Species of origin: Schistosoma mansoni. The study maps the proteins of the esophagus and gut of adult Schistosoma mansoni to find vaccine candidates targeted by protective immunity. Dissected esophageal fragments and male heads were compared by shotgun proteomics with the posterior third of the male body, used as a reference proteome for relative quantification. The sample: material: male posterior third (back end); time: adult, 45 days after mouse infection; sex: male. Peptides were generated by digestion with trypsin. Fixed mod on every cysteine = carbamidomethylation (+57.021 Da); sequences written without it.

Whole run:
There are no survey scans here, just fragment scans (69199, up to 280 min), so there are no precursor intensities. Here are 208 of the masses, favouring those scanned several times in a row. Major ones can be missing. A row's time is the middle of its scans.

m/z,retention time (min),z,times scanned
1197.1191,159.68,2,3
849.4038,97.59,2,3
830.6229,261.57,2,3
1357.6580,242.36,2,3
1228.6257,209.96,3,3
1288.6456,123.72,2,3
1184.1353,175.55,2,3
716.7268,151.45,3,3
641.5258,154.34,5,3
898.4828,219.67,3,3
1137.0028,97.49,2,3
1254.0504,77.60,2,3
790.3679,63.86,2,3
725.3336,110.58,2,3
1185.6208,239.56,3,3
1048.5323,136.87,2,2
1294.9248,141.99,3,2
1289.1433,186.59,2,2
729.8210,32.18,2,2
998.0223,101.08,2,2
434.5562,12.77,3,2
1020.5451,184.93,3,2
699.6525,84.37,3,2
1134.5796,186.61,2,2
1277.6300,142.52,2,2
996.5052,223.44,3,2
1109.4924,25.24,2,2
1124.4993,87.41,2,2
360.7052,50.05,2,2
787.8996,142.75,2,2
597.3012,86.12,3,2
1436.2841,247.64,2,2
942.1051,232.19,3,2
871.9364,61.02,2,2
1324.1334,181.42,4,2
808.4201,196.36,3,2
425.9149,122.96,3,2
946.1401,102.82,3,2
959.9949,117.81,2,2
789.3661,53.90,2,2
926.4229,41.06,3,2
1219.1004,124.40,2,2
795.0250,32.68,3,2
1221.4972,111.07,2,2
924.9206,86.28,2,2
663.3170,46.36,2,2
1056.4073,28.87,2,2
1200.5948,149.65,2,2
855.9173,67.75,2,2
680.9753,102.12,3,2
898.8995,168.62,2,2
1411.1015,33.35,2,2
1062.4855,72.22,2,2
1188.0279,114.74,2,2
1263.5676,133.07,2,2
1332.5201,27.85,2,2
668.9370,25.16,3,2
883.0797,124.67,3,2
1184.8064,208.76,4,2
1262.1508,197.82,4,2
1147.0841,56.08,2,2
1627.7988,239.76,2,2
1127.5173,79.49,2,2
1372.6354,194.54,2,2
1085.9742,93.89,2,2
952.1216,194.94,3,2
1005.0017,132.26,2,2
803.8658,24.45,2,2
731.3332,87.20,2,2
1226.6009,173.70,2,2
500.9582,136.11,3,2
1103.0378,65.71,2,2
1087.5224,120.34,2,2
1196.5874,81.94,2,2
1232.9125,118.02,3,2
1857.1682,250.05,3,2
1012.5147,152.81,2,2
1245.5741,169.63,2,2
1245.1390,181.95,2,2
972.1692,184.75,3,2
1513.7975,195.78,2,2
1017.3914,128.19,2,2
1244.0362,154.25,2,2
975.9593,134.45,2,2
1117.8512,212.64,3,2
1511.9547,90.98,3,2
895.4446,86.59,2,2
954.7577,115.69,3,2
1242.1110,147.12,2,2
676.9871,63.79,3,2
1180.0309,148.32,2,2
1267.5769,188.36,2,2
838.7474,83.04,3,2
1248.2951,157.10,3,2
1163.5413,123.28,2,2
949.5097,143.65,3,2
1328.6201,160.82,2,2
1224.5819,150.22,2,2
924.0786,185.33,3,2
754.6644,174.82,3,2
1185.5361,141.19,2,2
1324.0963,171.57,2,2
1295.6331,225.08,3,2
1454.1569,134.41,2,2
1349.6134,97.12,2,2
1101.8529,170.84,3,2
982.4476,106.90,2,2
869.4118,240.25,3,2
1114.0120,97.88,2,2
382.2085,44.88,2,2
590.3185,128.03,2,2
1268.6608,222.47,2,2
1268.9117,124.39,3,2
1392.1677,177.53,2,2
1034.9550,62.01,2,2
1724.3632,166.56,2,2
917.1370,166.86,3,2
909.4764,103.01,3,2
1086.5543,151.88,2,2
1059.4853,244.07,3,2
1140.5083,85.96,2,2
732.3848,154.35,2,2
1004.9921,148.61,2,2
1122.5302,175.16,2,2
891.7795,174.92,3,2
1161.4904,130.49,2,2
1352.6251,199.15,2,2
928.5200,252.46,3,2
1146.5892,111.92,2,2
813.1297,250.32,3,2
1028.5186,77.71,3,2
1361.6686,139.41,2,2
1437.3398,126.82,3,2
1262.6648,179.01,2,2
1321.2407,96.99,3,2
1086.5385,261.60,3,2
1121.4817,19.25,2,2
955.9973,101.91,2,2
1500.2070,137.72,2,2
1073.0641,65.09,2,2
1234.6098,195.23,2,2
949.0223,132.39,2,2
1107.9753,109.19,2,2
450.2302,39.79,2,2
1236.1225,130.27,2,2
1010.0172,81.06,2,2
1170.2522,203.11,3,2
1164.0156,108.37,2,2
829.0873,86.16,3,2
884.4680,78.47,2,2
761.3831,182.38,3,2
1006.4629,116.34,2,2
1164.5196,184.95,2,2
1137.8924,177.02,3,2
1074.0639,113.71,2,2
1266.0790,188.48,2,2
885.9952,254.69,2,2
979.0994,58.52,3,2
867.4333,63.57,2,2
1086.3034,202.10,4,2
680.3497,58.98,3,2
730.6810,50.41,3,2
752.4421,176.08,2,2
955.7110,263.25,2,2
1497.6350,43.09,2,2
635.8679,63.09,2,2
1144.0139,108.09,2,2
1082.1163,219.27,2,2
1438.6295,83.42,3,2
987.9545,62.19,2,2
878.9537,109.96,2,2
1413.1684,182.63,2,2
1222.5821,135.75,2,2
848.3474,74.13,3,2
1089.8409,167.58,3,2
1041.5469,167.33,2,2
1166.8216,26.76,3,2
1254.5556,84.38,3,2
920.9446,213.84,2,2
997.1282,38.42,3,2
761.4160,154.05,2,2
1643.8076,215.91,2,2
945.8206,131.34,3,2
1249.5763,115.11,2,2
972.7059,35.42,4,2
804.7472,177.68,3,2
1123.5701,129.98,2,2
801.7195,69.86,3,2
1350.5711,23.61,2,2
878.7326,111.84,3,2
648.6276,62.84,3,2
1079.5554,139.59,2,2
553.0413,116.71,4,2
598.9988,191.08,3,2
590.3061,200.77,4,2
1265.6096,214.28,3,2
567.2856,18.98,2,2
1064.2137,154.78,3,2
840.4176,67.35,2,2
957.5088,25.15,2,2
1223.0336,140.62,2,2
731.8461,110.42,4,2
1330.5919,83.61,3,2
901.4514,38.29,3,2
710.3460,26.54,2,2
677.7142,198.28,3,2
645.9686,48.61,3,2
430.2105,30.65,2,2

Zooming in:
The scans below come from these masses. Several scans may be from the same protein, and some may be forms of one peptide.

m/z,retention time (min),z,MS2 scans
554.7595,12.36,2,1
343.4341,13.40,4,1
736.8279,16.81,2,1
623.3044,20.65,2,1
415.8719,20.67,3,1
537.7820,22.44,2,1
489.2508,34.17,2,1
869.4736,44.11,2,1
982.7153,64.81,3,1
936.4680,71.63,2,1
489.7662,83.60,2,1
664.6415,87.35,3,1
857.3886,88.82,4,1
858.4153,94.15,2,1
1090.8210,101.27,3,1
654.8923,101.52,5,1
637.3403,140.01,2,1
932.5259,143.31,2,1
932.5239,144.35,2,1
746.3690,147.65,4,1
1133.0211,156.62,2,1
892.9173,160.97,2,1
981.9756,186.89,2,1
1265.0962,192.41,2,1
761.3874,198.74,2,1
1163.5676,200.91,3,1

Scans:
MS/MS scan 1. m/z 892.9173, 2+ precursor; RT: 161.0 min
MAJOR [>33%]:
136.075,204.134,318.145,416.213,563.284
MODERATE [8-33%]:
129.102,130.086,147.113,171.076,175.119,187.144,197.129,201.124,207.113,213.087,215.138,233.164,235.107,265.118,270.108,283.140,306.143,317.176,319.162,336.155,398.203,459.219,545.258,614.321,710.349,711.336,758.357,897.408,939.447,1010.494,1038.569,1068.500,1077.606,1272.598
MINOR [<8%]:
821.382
Candidates:
- STFLSM(ox)YTQFFPDGK (99%)
Protein: Putative neuronal calcium sensor (G4V5N3)
Ions assigned: 129.10 -> y1-H2O, 130.09 -> y1-NH3, 136.08 -> Imm-Y, 147.11 -> y1, 171.08 -> b2-H2O, 201.12 -> LS internal, 204.13 -> y2, 213.09 -> PD internal, 265.12 -> YT internal, 270.11 -> PDG internal, 318.15 -> b3-H2O, 319.16 -> y3, 336.16 -> b3, 398.20 -> y4-H2O, 416.21 -> y4, 563.28 -> y5, 710.35 -> y6, 821.38 -> y7-NH3, 939.45 -> y8

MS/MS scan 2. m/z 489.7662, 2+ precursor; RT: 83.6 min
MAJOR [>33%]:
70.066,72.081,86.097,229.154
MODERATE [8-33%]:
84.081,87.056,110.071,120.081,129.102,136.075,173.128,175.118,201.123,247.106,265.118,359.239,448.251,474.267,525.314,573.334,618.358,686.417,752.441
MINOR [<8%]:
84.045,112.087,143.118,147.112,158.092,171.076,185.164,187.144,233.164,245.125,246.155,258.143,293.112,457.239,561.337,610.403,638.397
Candidates:
- EYLVDLAR (99%)
Protein: Reticulocalbin-3 (A0A3Q0KPD3)
Ions assigned: 72.08 -> Imm-V, 84.05 -> Imm-E-H2O, 86.10 -> Imm-L/I, 112.09 -> Imm-R-NH3, 136.08 -> Imm-Y, 158.09 -> y1-NH3, 175.12 -> y1, 246.16 -> y2, 265.12 -> a2, 293.11 -> b2, 359.24 -> y3, 457.24 -> y4-NH3, 474.27 -> y4, 573.33 -> y5, 686.42 -> y6
Probable second peptide in the scan: SIRPAINVGLSVSR/3 at m/z 490.29, with 201.12 -> b2, 448.25 -> y4, 525.31 -> b5, 561.34 -> y5, 618.36 -> y6, 638.40 -> b6, 752.44 -> b7

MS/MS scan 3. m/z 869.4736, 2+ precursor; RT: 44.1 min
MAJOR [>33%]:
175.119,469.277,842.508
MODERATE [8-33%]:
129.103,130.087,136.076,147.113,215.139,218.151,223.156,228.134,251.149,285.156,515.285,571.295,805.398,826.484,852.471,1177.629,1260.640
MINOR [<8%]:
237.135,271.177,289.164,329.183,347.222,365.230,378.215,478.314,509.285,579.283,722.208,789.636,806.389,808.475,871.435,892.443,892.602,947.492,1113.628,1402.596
Candidates:
- KVHILQQDTLNTEAK (90%)
Protein: Hemicentin-1 (A0A5K4FDL1)
Ions assigned: 129.10 -> y1-H2O, 130.09 -> y1-NH3, 147.11 -> y1, 218.15 -> y2, 329.18 -> y3-H2O, 347.22 -> b3-H2O, 365.23 -> b3, 478.31 -> b4, 1260.64 -> y11

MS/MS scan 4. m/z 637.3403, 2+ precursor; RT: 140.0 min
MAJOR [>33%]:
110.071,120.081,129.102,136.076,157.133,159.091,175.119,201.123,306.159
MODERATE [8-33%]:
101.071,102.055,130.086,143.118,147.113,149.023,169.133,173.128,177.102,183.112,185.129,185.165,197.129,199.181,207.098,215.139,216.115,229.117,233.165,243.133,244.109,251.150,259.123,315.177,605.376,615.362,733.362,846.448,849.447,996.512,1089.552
Candidates:
- AIGWLAQIDMR (99%)
Protein: Hydroxymethylglutaryl-CoA synthase (A0A5K4FCR8)
Ions assigned: 101.07 -> Imm-Q, 157.13 -> a2, 159.09 -> Imm-W, 175.12 -> y1, 185.13 -> b2, 306.16 -> y2, 733.36 -> y6, 846.45 -> y7, 1089.55 -> y9

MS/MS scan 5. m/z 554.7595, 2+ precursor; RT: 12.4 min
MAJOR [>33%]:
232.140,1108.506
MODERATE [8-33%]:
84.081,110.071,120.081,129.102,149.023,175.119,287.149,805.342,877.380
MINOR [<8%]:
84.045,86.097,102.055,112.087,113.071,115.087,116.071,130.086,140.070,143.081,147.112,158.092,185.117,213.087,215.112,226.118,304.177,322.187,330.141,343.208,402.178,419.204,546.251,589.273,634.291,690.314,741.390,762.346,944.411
Candidates:
- FRDTNQDGR (99%)
Protein: Reticulocalbin-3 (A0A3Q0KPD3)
Ions assigned: 84.05 -> Imm-Q-NH3, 112.09 -> Imm-R-NH3, 120.08 -> Imm-F, 158.09 -> y1-NH3, 175.12 -> y1, 215.11 -> y2-NH3, 232.14 -> y2, 287.15 -> b2-NH3, 304.18 -> b2, 330.14 -> y3-NH3, 402.18 -> b3-NH3, 419.20 -> b3, 546.25 -> prec-NH3 2+, 589.27 -> y5, 634.29 -> b5, 690.31 -> y6, 762.35 -> b6, 805.34 -> y7, 877.38 -> b7, 944.41 -> y8-NH3, 1108.51 -> prec

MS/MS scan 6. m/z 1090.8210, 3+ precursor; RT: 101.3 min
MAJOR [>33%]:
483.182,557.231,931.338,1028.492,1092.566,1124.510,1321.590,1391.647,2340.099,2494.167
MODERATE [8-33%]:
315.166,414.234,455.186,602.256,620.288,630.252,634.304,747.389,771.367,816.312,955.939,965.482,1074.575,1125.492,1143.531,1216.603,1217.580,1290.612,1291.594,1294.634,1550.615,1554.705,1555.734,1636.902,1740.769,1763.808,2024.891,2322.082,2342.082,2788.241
Candidates:
- DTEHFADDPNRHDIEFDHNAFLGEETAK (90%)
Protein: Reticulocalbin-3 (A0A3Q0KPD3)
Ions assigned: 455.19 -> a4, 483.18 -> b4, 602.26 -> a5, 620.29 -> PNRHD internal, 630.25 -> b5, 634.30 -> y6, 747.39 -> y7, 816.31 -> b7, 931.34 -> b8, 965.48 -> y9, 1216.60 -> y11, 1550.62 -> b13, 2322.08 -> y20-H2O, 2340.10 -> y20, 2788.24 -> y24

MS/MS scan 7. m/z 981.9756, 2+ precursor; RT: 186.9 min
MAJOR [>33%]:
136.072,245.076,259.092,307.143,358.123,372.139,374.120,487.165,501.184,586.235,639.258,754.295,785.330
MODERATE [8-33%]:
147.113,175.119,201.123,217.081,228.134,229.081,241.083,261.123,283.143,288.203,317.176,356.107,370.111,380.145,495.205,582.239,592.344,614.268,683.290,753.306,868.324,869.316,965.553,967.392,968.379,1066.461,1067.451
Candidates:
- SEYFDQIDPYIFNALK (90%)
Protein: Hydroxymethylglutaryl-CoA synthase (A0A5K4FCR8)
Ions assigned: 147.11 -> y1, 217.08 -> b2, 380.15 -> b3, 592.34 -> y5, 965.55 -> y8

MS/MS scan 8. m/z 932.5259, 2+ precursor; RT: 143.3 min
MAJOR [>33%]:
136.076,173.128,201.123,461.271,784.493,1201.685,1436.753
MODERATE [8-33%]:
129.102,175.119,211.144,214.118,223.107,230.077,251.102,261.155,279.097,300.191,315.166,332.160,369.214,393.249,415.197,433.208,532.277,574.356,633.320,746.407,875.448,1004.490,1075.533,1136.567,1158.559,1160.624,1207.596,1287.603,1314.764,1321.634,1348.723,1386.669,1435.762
Candidates:
- LIFLSSASSLPSSISINK (35%)
- LPSSQLHTGRVLAWAAR picked at isotope +1 (25%)
- another sequence or form (40%)
The evidence is split between these peptides.
Protein: Putative asparagine-rich antigen (A0A3Q0KQ15), if the peptide is right
Ions assigned (top candidate): 129.10 -> y1-H2O, 261.16 -> y2, 461.27 -> y4, 574.36 -> b5

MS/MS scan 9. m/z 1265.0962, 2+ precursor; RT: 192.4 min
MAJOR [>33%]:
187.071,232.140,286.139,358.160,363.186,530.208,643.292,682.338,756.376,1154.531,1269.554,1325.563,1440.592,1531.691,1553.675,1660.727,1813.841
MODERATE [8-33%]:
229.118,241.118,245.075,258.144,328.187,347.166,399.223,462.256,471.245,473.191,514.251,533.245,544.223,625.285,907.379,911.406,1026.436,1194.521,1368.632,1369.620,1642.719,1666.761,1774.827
Candidates:
- DAVIDELLEYVDKDNDGYVSEK (99%)
Protein: Reticulocalbin-3 (A0A3Q0KPD3)
Ions assigned: 187.07 -> b2, 229.12 -> ID internal, 245.08 -> DE internal, 258.14 -> a3, 286.14 -> b3, 328.19 -> VID internal, 358.16 -> IDE internal, 363.19 -> y3, 399.22 -> b4, 462.26 -> y4, 471.25 -> IDEL internal, 514.25 -> b5, 625.29 -> b6-H2O, 643.29 -> b6, 682.34 -> y6, 756.38 -> b7, 911.41 -> y8, 1026.44 -> y9, 1154.53 -> y10, 1269.55 -> y11, 1368.63 -> y12, 1531.69 -> y13, 1642.72 -> y14-H2O, 1660.73 -> y14

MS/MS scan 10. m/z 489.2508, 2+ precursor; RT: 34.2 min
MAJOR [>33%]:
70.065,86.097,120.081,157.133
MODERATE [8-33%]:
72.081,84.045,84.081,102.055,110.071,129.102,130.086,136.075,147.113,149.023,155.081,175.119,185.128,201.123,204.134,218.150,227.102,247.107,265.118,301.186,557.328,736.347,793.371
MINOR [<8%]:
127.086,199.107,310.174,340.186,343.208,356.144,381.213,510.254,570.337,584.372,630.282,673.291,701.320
Candidates:
- ALGPEEAYK (99%)
Protein: ATP synthase subunit epsilon, mitochondrial (A0A5K4F785)
Ions assigned: 70.07 -> Imm-P, 84.05 -> Imm-E-H2O, 84.08 -> Imm-K-NH3, 86.10 -> Imm-L/I, 102.06 -> Imm-E, 127.09 -> GP-CO internal, 129.10 -> y1-H2O, 130.09 -> y1-NH3, 136.08 -> Imm-Y, 147.11 -> y1, 155.08 -> GP internal, 157.13 -> a2, 185.13 -> b2, 199.11 -> PE-CO internal, 227.10 -> PE internal, 310.17 -> y2, 356.14 -> PEE internal, 381.21 -> y3, 510.25 -> y4, 736.35 -> y6, 793.37 -> y7

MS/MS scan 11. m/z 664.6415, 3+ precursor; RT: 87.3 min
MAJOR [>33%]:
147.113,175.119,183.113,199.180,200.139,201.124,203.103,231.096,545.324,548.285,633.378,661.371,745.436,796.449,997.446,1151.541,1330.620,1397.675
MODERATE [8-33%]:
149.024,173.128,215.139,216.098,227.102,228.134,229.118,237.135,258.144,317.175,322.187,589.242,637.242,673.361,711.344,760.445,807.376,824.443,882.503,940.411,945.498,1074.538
Candidates:
- TEFTDFVHPEDRPNMR picked at isotope +1 (85%)
- another sequence or form (15%)
Protein: Reticulocalbin-3 (A0A3Q0KPD3)
Ions assigned: 175.12 -> y1, 203.10 -> a2, 231.10 -> b2, 673.36 -> y5, 807.38 -> y13 2+, 997.45 -> y8-NH3, 1151.54 -> y9, 1397.68 -> y11

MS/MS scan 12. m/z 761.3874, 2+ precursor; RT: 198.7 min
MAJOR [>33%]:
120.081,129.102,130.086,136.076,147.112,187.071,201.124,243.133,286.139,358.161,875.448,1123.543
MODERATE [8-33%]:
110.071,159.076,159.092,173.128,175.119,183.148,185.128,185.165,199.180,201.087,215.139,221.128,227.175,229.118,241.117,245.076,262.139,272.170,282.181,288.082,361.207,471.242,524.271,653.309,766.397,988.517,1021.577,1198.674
Against scan 9, this peptide measures about 1007.42 Da lighter. The peaks in common include that scan's b2 and b3. Moved by the same mass: scan 9's y10 to 147.11 (y1 here), y11 to 262.14 (y2 here), y12 to 361.21 (y3 here), y13 to 524.27 (y4 here), y14 to 653.31 (y5 here).
Candidates:
- DAVIDELLEYVDK (99%)
Protein: Reticulocalbin-3 (A0A3Q0KPD3)
Ions assigned: 129.10 -> y1-H2O, 130.09 -> y1-NH3, 136.08 -> Imm-Y, 147.11 -> y1, 159.08 -> a2, 187.07 -> b2, 199.18 -> LL-CO internal, 201.12 -> ID-CO internal, 215.14 -> EL-CO internal, 227.18 -> LL internal, 229.12 -> ID internal, 243.13 -> EL internal, 245.08 -> DE internal, 262.14 -> y2, 286.14 -> b3, 358.16 -> IDE internal, 361.21 -> y3, 471.24 -> IDEL internal, 524.27 -> y4, 653.31 -> y5, 766.40 -> y6, 1123.54 -> y9

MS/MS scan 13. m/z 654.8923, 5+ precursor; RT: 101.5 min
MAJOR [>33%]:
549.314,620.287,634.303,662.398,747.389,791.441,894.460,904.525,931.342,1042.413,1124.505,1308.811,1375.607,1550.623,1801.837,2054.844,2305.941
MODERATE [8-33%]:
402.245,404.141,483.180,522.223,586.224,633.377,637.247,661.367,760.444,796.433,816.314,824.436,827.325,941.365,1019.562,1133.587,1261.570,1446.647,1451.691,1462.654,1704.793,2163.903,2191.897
Same neutral mass as scan 6, at another charge and at about the same time. The peaks in common include scan 6's b4, b7, b8, b13, y6 and y7.
Candidates:
- DTEHFADDPNRHDIEFDHNAFLGEETAK (90%)
Protein: Reticulocalbin-3 (A0A3Q0KPD3)
Ions assigned: 483.18 -> b4, 620.29 -> PNRHD internal, 634.30 -> y6, 747.39 -> y7, 816.31 -> b7, 894.46 -> y8, 931.34 -> b8, 1550.62 -> b13, 2054.84 -> b17, 2163.90 -> a18, 2191.90 -> b18, 2305.94 -> b19

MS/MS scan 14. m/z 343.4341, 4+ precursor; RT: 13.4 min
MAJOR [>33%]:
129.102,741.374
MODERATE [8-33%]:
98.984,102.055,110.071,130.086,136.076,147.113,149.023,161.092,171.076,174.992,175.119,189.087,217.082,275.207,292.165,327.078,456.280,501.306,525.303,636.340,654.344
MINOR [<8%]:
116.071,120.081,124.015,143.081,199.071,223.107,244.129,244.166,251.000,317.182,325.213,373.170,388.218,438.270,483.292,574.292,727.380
Candidates:
- LKDTATSESYKK (99%)
Protein: Reticulocalbin-3 (A0A3Q0KPD3)
Ions assigned: 102.06 -> Imm-E, 129.10 -> y1-H2O, 130.09 -> y1-NH3, 136.08 -> Imm-Y, 147.11 -> y1, 275.21 -> y2, 438.27 -> y3, 525.30 -> y4, 636.34 -> y5-H2O, 654.34 -> y5, 741.37 -> y6

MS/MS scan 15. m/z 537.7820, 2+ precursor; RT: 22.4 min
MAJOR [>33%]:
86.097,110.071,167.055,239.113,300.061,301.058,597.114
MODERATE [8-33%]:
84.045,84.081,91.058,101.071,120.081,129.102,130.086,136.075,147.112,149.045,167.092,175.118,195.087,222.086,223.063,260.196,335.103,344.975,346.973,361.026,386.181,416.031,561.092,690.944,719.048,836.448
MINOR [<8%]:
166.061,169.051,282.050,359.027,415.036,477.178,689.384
Candidates:
- THFTEAQIK (99%)
Protein: Putative neuronal calcium sensor (G4V5N3)
Ions assigned: 84.05 -> Imm-E-H2O, 84.08 -> Imm-K-NH3, 86.10 -> Imm-L/I, 101.07 -> Imm-Q, 110.07 -> Imm-H, 120.08 -> Imm-F, 129.10 -> y1-H2O, 130.09 -> y1-NH3, 147.11 -> y1, 239.11 -> b2, 260.20 -> y2, 386.18 -> b3, 689.38 -> y6, 836.45 -> y7

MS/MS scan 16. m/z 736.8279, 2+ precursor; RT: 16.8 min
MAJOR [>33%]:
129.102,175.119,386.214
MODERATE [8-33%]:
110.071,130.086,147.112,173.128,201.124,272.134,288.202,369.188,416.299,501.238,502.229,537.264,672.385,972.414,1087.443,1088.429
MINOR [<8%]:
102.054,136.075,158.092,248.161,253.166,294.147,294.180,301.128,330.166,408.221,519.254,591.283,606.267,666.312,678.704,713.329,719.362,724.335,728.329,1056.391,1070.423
Candidates:
- RDTEHFADDPNR (90%)
Protein: Reticulocalbin-3 (A0A3Q0KPD3)
Ions assigned: 102.05 -> Imm-E, 110.07 -> Imm-H, 158.09 -> y1-NH3, 175.12 -> y1, 272.13 -> b2, 369.19 -> y3-NH3, 386.21 -> y3, 501.24 -> y4, 502.23 -> b4, 972.41 -> b8, 1070.42 -> b9-NH3, 1087.44 -> b9

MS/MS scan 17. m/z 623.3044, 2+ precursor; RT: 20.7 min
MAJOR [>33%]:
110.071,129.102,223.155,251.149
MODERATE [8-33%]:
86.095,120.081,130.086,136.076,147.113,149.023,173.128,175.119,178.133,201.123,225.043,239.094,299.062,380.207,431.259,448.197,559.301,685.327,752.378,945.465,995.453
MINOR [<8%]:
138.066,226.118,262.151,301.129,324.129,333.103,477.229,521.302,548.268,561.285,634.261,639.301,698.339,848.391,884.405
Candidates:
- HLFYHADTNK (99%)
Protein: Reticulocalbin-3 (A0A3Q0KPD3)
Ions assigned: 86.10 -> Imm-L/I, 110.07 -> Imm-H, 120.08 -> Imm-F, 129.10 -> y1-H2O, 130.09 -> y1-NH3, 136.08 -> Imm-Y, 147.11 -> y1, 223.16 -> a2, 251.15 -> b2, 301.13 -> YH internal, 324.13 -> HAD internal, 380.21 -> b3-H2O, 448.20 -> FYH internal, 477.23 -> y4, 548.27 -> y5, 561.29 -> b4, 685.33 -> y6, 698.34 -> b5, 848.39 -> y7, 884.41 -> b7, 995.45 -> y8

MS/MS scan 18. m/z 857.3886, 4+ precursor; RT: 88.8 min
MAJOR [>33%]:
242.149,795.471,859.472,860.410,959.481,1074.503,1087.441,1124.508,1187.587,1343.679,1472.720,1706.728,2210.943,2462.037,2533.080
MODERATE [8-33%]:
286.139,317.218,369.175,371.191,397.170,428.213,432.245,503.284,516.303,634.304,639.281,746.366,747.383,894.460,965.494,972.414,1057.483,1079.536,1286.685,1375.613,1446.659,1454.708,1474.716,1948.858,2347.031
Compared with scan 6, this peptide measures about 156.08 Da heavier. Shared peaks include that scan's y6, y7 and y9. Shifted by that mass: that scan's b4 to 639.28 (b5 here), b7 to 972.41 (b8 here), b8 to 1087.44 (b9 here), b13 to 1706.73 (b14 here).
Candidates:
- RDTEHFADDPNRHDIEFDHNAFLGEETAK (90%)
Protein: Reticulocalbin-3 (A0A3Q0KPD3)
Ions assigned: 634.30 -> y6, 639.28 -> b5, 747.38 -> y7, 894.46 -> y8, 965.49 -> y9, 972.41 -> b8, 1079.54 -> y10, 1087.44 -> b9, 1706.73 -> b14, 1948.86 -> b16, 2210.94 -> b18, 2462.04 -> b20, 2533.08 -> b21

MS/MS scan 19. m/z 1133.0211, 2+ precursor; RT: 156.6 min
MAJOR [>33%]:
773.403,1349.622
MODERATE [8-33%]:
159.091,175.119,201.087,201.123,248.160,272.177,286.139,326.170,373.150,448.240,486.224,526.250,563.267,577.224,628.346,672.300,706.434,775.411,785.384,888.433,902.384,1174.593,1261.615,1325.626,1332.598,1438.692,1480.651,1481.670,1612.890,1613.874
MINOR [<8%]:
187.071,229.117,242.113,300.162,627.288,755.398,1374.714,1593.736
Candidates:
- AEVGEWIMPSNYDPIDAETK (99%)
Protein: Reticulocalbin-3 (A0A3Q0KPD3)
Ions assigned: 159.09 -> Imm-W, 187.07 -> GE internal, 201.09 -> b2, 201.12 -> EV-CO internal, 229.12 -> EV internal, 248.16 -> y2, 286.14 -> EVG internal, 326.17 -> DPI internal, 373.15 -> GEW internal, 448.24 -> y4, 486.22 -> b5, 526.25 -> PIDAE internal, 563.27 -> y5, 577.22 -> PSNYD internal, 672.30 -> b6, 755.40 -> y7-H2O, 773.40 -> y7, 785.38 -> b7, 888.43 -> y8, 1332.60 -> y12-NH3, 1349.62 -> y12, 1480.65 -> y13, 1593.74 -> y14

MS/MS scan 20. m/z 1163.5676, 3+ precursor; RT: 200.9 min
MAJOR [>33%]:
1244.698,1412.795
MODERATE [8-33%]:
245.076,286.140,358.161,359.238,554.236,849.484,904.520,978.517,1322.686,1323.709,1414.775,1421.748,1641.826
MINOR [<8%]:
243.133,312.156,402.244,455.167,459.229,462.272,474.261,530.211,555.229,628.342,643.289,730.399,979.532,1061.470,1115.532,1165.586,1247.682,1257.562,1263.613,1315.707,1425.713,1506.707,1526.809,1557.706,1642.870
Relative to scan 9, the neutral mass is about 959.50 Da heavier. Shared peaks include scan 9's b3 and b6. Shifted by that mass: scan 9's y3 to 1322.69 (y11 here), y4 to 1421.75 (y12 here), y6 to 1641.83 (y14 here).
Candidates:
- DAVIDELLEYVDKDNDGYVSEKEYLVDLAR (90%)
Protein: Reticulocalbin-3 (A0A3Q0KPD3)
Ions assigned: 286.14 -> b3, 358.16 -> IDE internal, 359.24 -> y3, 474.26 -> y4, 643.29 -> b6, 849.48 -> y7, 978.52 -> y8, 1322.69 -> y11, 1421.75 -> y12, 1641.83 -> y14

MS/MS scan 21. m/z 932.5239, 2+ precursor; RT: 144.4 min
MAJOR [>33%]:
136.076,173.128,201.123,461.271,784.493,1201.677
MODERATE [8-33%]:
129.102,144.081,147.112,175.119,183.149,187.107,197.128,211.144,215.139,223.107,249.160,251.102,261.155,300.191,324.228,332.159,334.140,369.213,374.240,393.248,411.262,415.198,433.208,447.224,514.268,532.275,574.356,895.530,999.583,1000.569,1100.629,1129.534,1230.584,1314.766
Candidates:
- LIFLSSASSLPSSISINK (90%)
Protein: Putative asparagine-rich antigen (A0A3Q0KQ15)
Ions assigned: 129.10 -> y1-H2O, 147.11 -> y1, 261.16 -> y2, 374.24 -> b3, 461.27 -> y4, 574.36 -> b5

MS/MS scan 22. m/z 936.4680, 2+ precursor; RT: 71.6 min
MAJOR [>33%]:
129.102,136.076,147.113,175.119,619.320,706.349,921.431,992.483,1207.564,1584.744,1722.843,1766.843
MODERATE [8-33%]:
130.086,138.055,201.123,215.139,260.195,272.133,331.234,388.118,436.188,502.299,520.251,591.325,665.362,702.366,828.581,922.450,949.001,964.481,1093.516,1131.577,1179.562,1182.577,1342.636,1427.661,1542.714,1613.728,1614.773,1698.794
Candidates:
- RDTFVSSQATNYGNALK (99%)
Protein: Reticulocalbin-3 (A0A3Q0KPD3)
Ions assigned: 129.10 -> y1-H2O, 130.09 -> y1-NH3, 136.08 -> Imm-Y, 147.11 -> y1, 260.20 -> y2, 272.13 -> b2, 331.23 -> y3, 502.30 -> y5, 520.25 -> b4, 591.33 -> a5, 619.32 -> b5, 665.36 -> y6, 706.35 -> b6, 921.43 -> b8, 964.48 -> a9, 992.48 -> b9, 1093.52 -> b10, 1207.56 -> b11, 1427.66 -> b13, 1698.79 -> y16-NH3

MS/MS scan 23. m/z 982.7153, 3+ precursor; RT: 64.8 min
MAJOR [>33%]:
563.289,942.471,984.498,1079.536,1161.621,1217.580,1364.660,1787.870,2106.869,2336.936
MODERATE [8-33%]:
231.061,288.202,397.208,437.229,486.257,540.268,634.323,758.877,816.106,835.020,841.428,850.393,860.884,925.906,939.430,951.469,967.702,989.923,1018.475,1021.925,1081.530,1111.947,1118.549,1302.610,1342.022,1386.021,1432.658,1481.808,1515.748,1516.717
Candidates: unassigned

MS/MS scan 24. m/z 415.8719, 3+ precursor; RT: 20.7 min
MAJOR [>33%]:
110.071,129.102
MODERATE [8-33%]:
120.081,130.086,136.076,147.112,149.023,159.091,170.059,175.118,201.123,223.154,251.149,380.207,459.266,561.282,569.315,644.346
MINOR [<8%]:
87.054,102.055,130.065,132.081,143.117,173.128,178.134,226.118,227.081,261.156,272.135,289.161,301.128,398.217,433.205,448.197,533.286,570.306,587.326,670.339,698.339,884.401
Same neutral mass as scan 17, at another charge and at about the same time. Shared peaks include scan 17's b2, b4, b5, b7 and y1.
Candidates:
- HLFYHADTNK (99%)
Protein: Reticulocalbin-3 (A0A3Q0KPD3)
Ions assigned: 87.05 -> Imm-N, 110.07 -> Imm-H, 120.08 -> Imm-F, 129.10 -> y1-H2O, 130.09 -> y1-NH3, 136.08 -> Imm-Y, 147.11 -> y1, 223.15 -> a2, 251.15 -> b2, 261.16 -> y2, 301.13 -> YH internal, 380.21 -> b3-H2O, 398.22 -> b3, 448.20 -> FYH internal, 533.29 -> a4, 561.28 -> b4, 670.34 -> a5, 698.34 -> b5, 884.40 -> b7

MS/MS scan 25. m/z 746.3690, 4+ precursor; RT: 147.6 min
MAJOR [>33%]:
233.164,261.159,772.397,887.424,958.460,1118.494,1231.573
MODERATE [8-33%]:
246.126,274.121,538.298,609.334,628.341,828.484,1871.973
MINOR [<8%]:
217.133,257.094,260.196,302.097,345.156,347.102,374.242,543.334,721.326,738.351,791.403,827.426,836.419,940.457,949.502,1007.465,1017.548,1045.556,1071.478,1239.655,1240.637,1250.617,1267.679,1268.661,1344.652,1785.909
Candidates:
- QLSHNSAPFEPTFRPEGLFPGSYYLK (60%)
- another sequence or form (40%)
Protein: Hydroxymethylglutaryl-CoA synthase (A0A5K4FCR8), if the peptide is right
Ions assigned: 260.20 -> y2, 721.33 -> b7-NH3, 738.35 -> b7, 827.43 -> y7, 1250.62 -> y22-NH3 2+, 1871.97 -> y16

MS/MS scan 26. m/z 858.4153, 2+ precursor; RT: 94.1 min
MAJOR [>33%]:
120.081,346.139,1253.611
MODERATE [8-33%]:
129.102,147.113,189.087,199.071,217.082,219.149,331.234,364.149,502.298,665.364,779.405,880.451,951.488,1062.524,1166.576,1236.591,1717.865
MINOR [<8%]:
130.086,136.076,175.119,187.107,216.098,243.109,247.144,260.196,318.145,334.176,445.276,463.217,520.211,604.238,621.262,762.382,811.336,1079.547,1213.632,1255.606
Compared with scan 22, this peptide measures about 156.11 Da lighter. The peaks in common include scan 22's y1, y2, y3, y5 and y6. Shifted by that mass: scan 22's b4 to 364.15 (b3 here), b5 to 463.22 (b4 here).
Candidates:
- DTFVSSQATNYGNALK (99%)
Protein: Reticulocalbin-3 (A0A3Q0KPD3)
Ions assigned: 120.08 -> Imm-F, 129.10 -> y1-H2O, 130.09 -> y1-NH3, 136.08 -> Imm-Y, 147.11 -> y1, 187.11 -> VS internal, 189.09 -> a2, 199.07 -> b2-H2O, 216.10 -> SQ internal, 217.08 -> b2, 219.15 -> FV-CO internal, 243.11 -> GNA internal, 247.14 -> FV internal, 260.20 -> y2, 331.23 -> y3, 334.18 -> FVS internal, 346.14 -> b3-H2O, 364.15 -> b3, 445.28 -> y4, 463.22 -> b4, 502.30 -> y5, 665.36 -> y6, 762.38 -> y7-NH3, 779.41 -> y7, 880.45 -> y8, 951.49 -> y9, 1062.52 -> y10-NH3, 1079.55 -> y10, 1166.58 -> y11, 1236.59 -> y12-NH3, 1253.61 -> y12

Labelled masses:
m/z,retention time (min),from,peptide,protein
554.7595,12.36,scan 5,FRDTNQDGR,Reticulocalbin-3 (A0A3Q0KPD3)
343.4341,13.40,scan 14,LKDTATSESYKK,Reticulocalbin-3 (A0A3Q0KPD3)
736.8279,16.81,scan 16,RDTEHFADDPNR,Reticulocalbin-3 (A0A3Q0KPD3)
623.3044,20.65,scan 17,HLFYHADTNK,Reticulocalbin-3 (A0A3Q0KPD3)
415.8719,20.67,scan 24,HLFYHADTNK,Reticulocalbin-3 (A0A3Q0KPD3)
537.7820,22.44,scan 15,THFTEAQIK,Putative neuronal calcium sensor (G4V5N3)
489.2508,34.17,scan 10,ALGPEEAYK,"ATP synthase subunit epsilon, mitochondrial (A0A5K4F785)"
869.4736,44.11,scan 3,KVHILQQDTLNTEAK,Hemicentin-1 (A0A5K4FDL1)
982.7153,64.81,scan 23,no label,-
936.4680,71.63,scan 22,RDTFVSSQATNYGNALK,Reticulocalbin-3 (A0A3Q0KPD3)
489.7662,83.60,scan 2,EYLVDLAR,Reticulocalbin-3 (A0A3Q0KPD3)
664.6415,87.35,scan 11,TEFTDFVHPEDRPNMR picked at isotope +1,Reticulocalbin-3 (A0A3Q0KPD3)
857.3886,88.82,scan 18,RDTEHFADDPNRHDIEFDHNAFLGEETAK,Reticulocalbin-3 (A0A3Q0KPD3)
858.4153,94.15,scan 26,DTFVSSQATNYGNALK,Reticulocalbin-3 (A0A3Q0KPD3)
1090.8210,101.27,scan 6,DTEHFADDPNRHDIEFDHNAFLGEETAK,Reticulocalbin-3 (A0A3Q0KPD3)
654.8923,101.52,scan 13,DTEHFADDPNRHDIEFDHNAFLGEETAK,Reticulocalbin-3 (A0A3Q0KPD3)
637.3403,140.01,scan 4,AIGWLAQIDMR,Hydroxymethylglutaryl-CoA synthase (A0A5K4FCR8)
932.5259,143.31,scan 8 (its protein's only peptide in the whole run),LIFLSSASSLPSSISINK (only a guess),"Putative asparagine-rich antigen (A0A3Q0KQ15), if the peptide is right (rests on one peptide)"
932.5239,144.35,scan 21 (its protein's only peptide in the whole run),LIFLSSASSLPSSISINK,Putative asparagine-rich antigen (A0A3Q0KQ15) (rests on one peptide)
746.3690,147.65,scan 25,QLSHNSAPFEPTFRPEGLFPGSYYLK (uncertain),"Hydroxymethylglutaryl-CoA synthase (A0A5K4FCR8), if the peptide is right"
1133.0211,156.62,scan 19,AEVGEWIMPSNYDPIDAETK,Reticulocalbin-3 (A0A3Q0KPD3)
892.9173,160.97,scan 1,STFLSM(ox)YTQFFPDGK,Putative neuronal calcium sensor (G4V5N3)
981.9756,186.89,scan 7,SEYFDQIDPYIFNALK,Hydroxymethylglutaryl-CoA synthase (A0A5K4FCR8)
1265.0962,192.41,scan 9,DAVIDELLEYVDKDNDGYVSEK,Reticulocalbin-3 (A0A3Q0KPD3)
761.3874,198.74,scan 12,DAVIDELLEYVDK,Reticulocalbin-3 (A0A3Q0KPD3)
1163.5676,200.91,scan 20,DAVIDELLEYVDKDNDGYVSEKEYLVDLAR,Reticulocalbin-3 (A0A3Q0KPD3)

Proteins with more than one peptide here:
- Scans 1 and 15: 2 peptides of Putative neuronal calcium sensor (G4V5N3). These scans cover residues 22-30 and 48-62 of its 190 residues.
- Scans 2, 5, 6, 9, 11, 12, 13, 14, 16, 17, 18, 19, 20, 22, 24 and 26: 14 peptides of Reticulocalbin-3 (A0A3Q0KPD3). These scans cover residues 31-59, 141-152, 175-220, 247-255, 259-288 and 301-317 of its 322 residues.
- Scans 4 and 7: 2 peptides of Hydroxymethylglutaryl-CoA synthase (A0A5K4FCR8). These scans cover residues 279-289 and 324-339 of its 514 residues. Scan 25 may belong here too.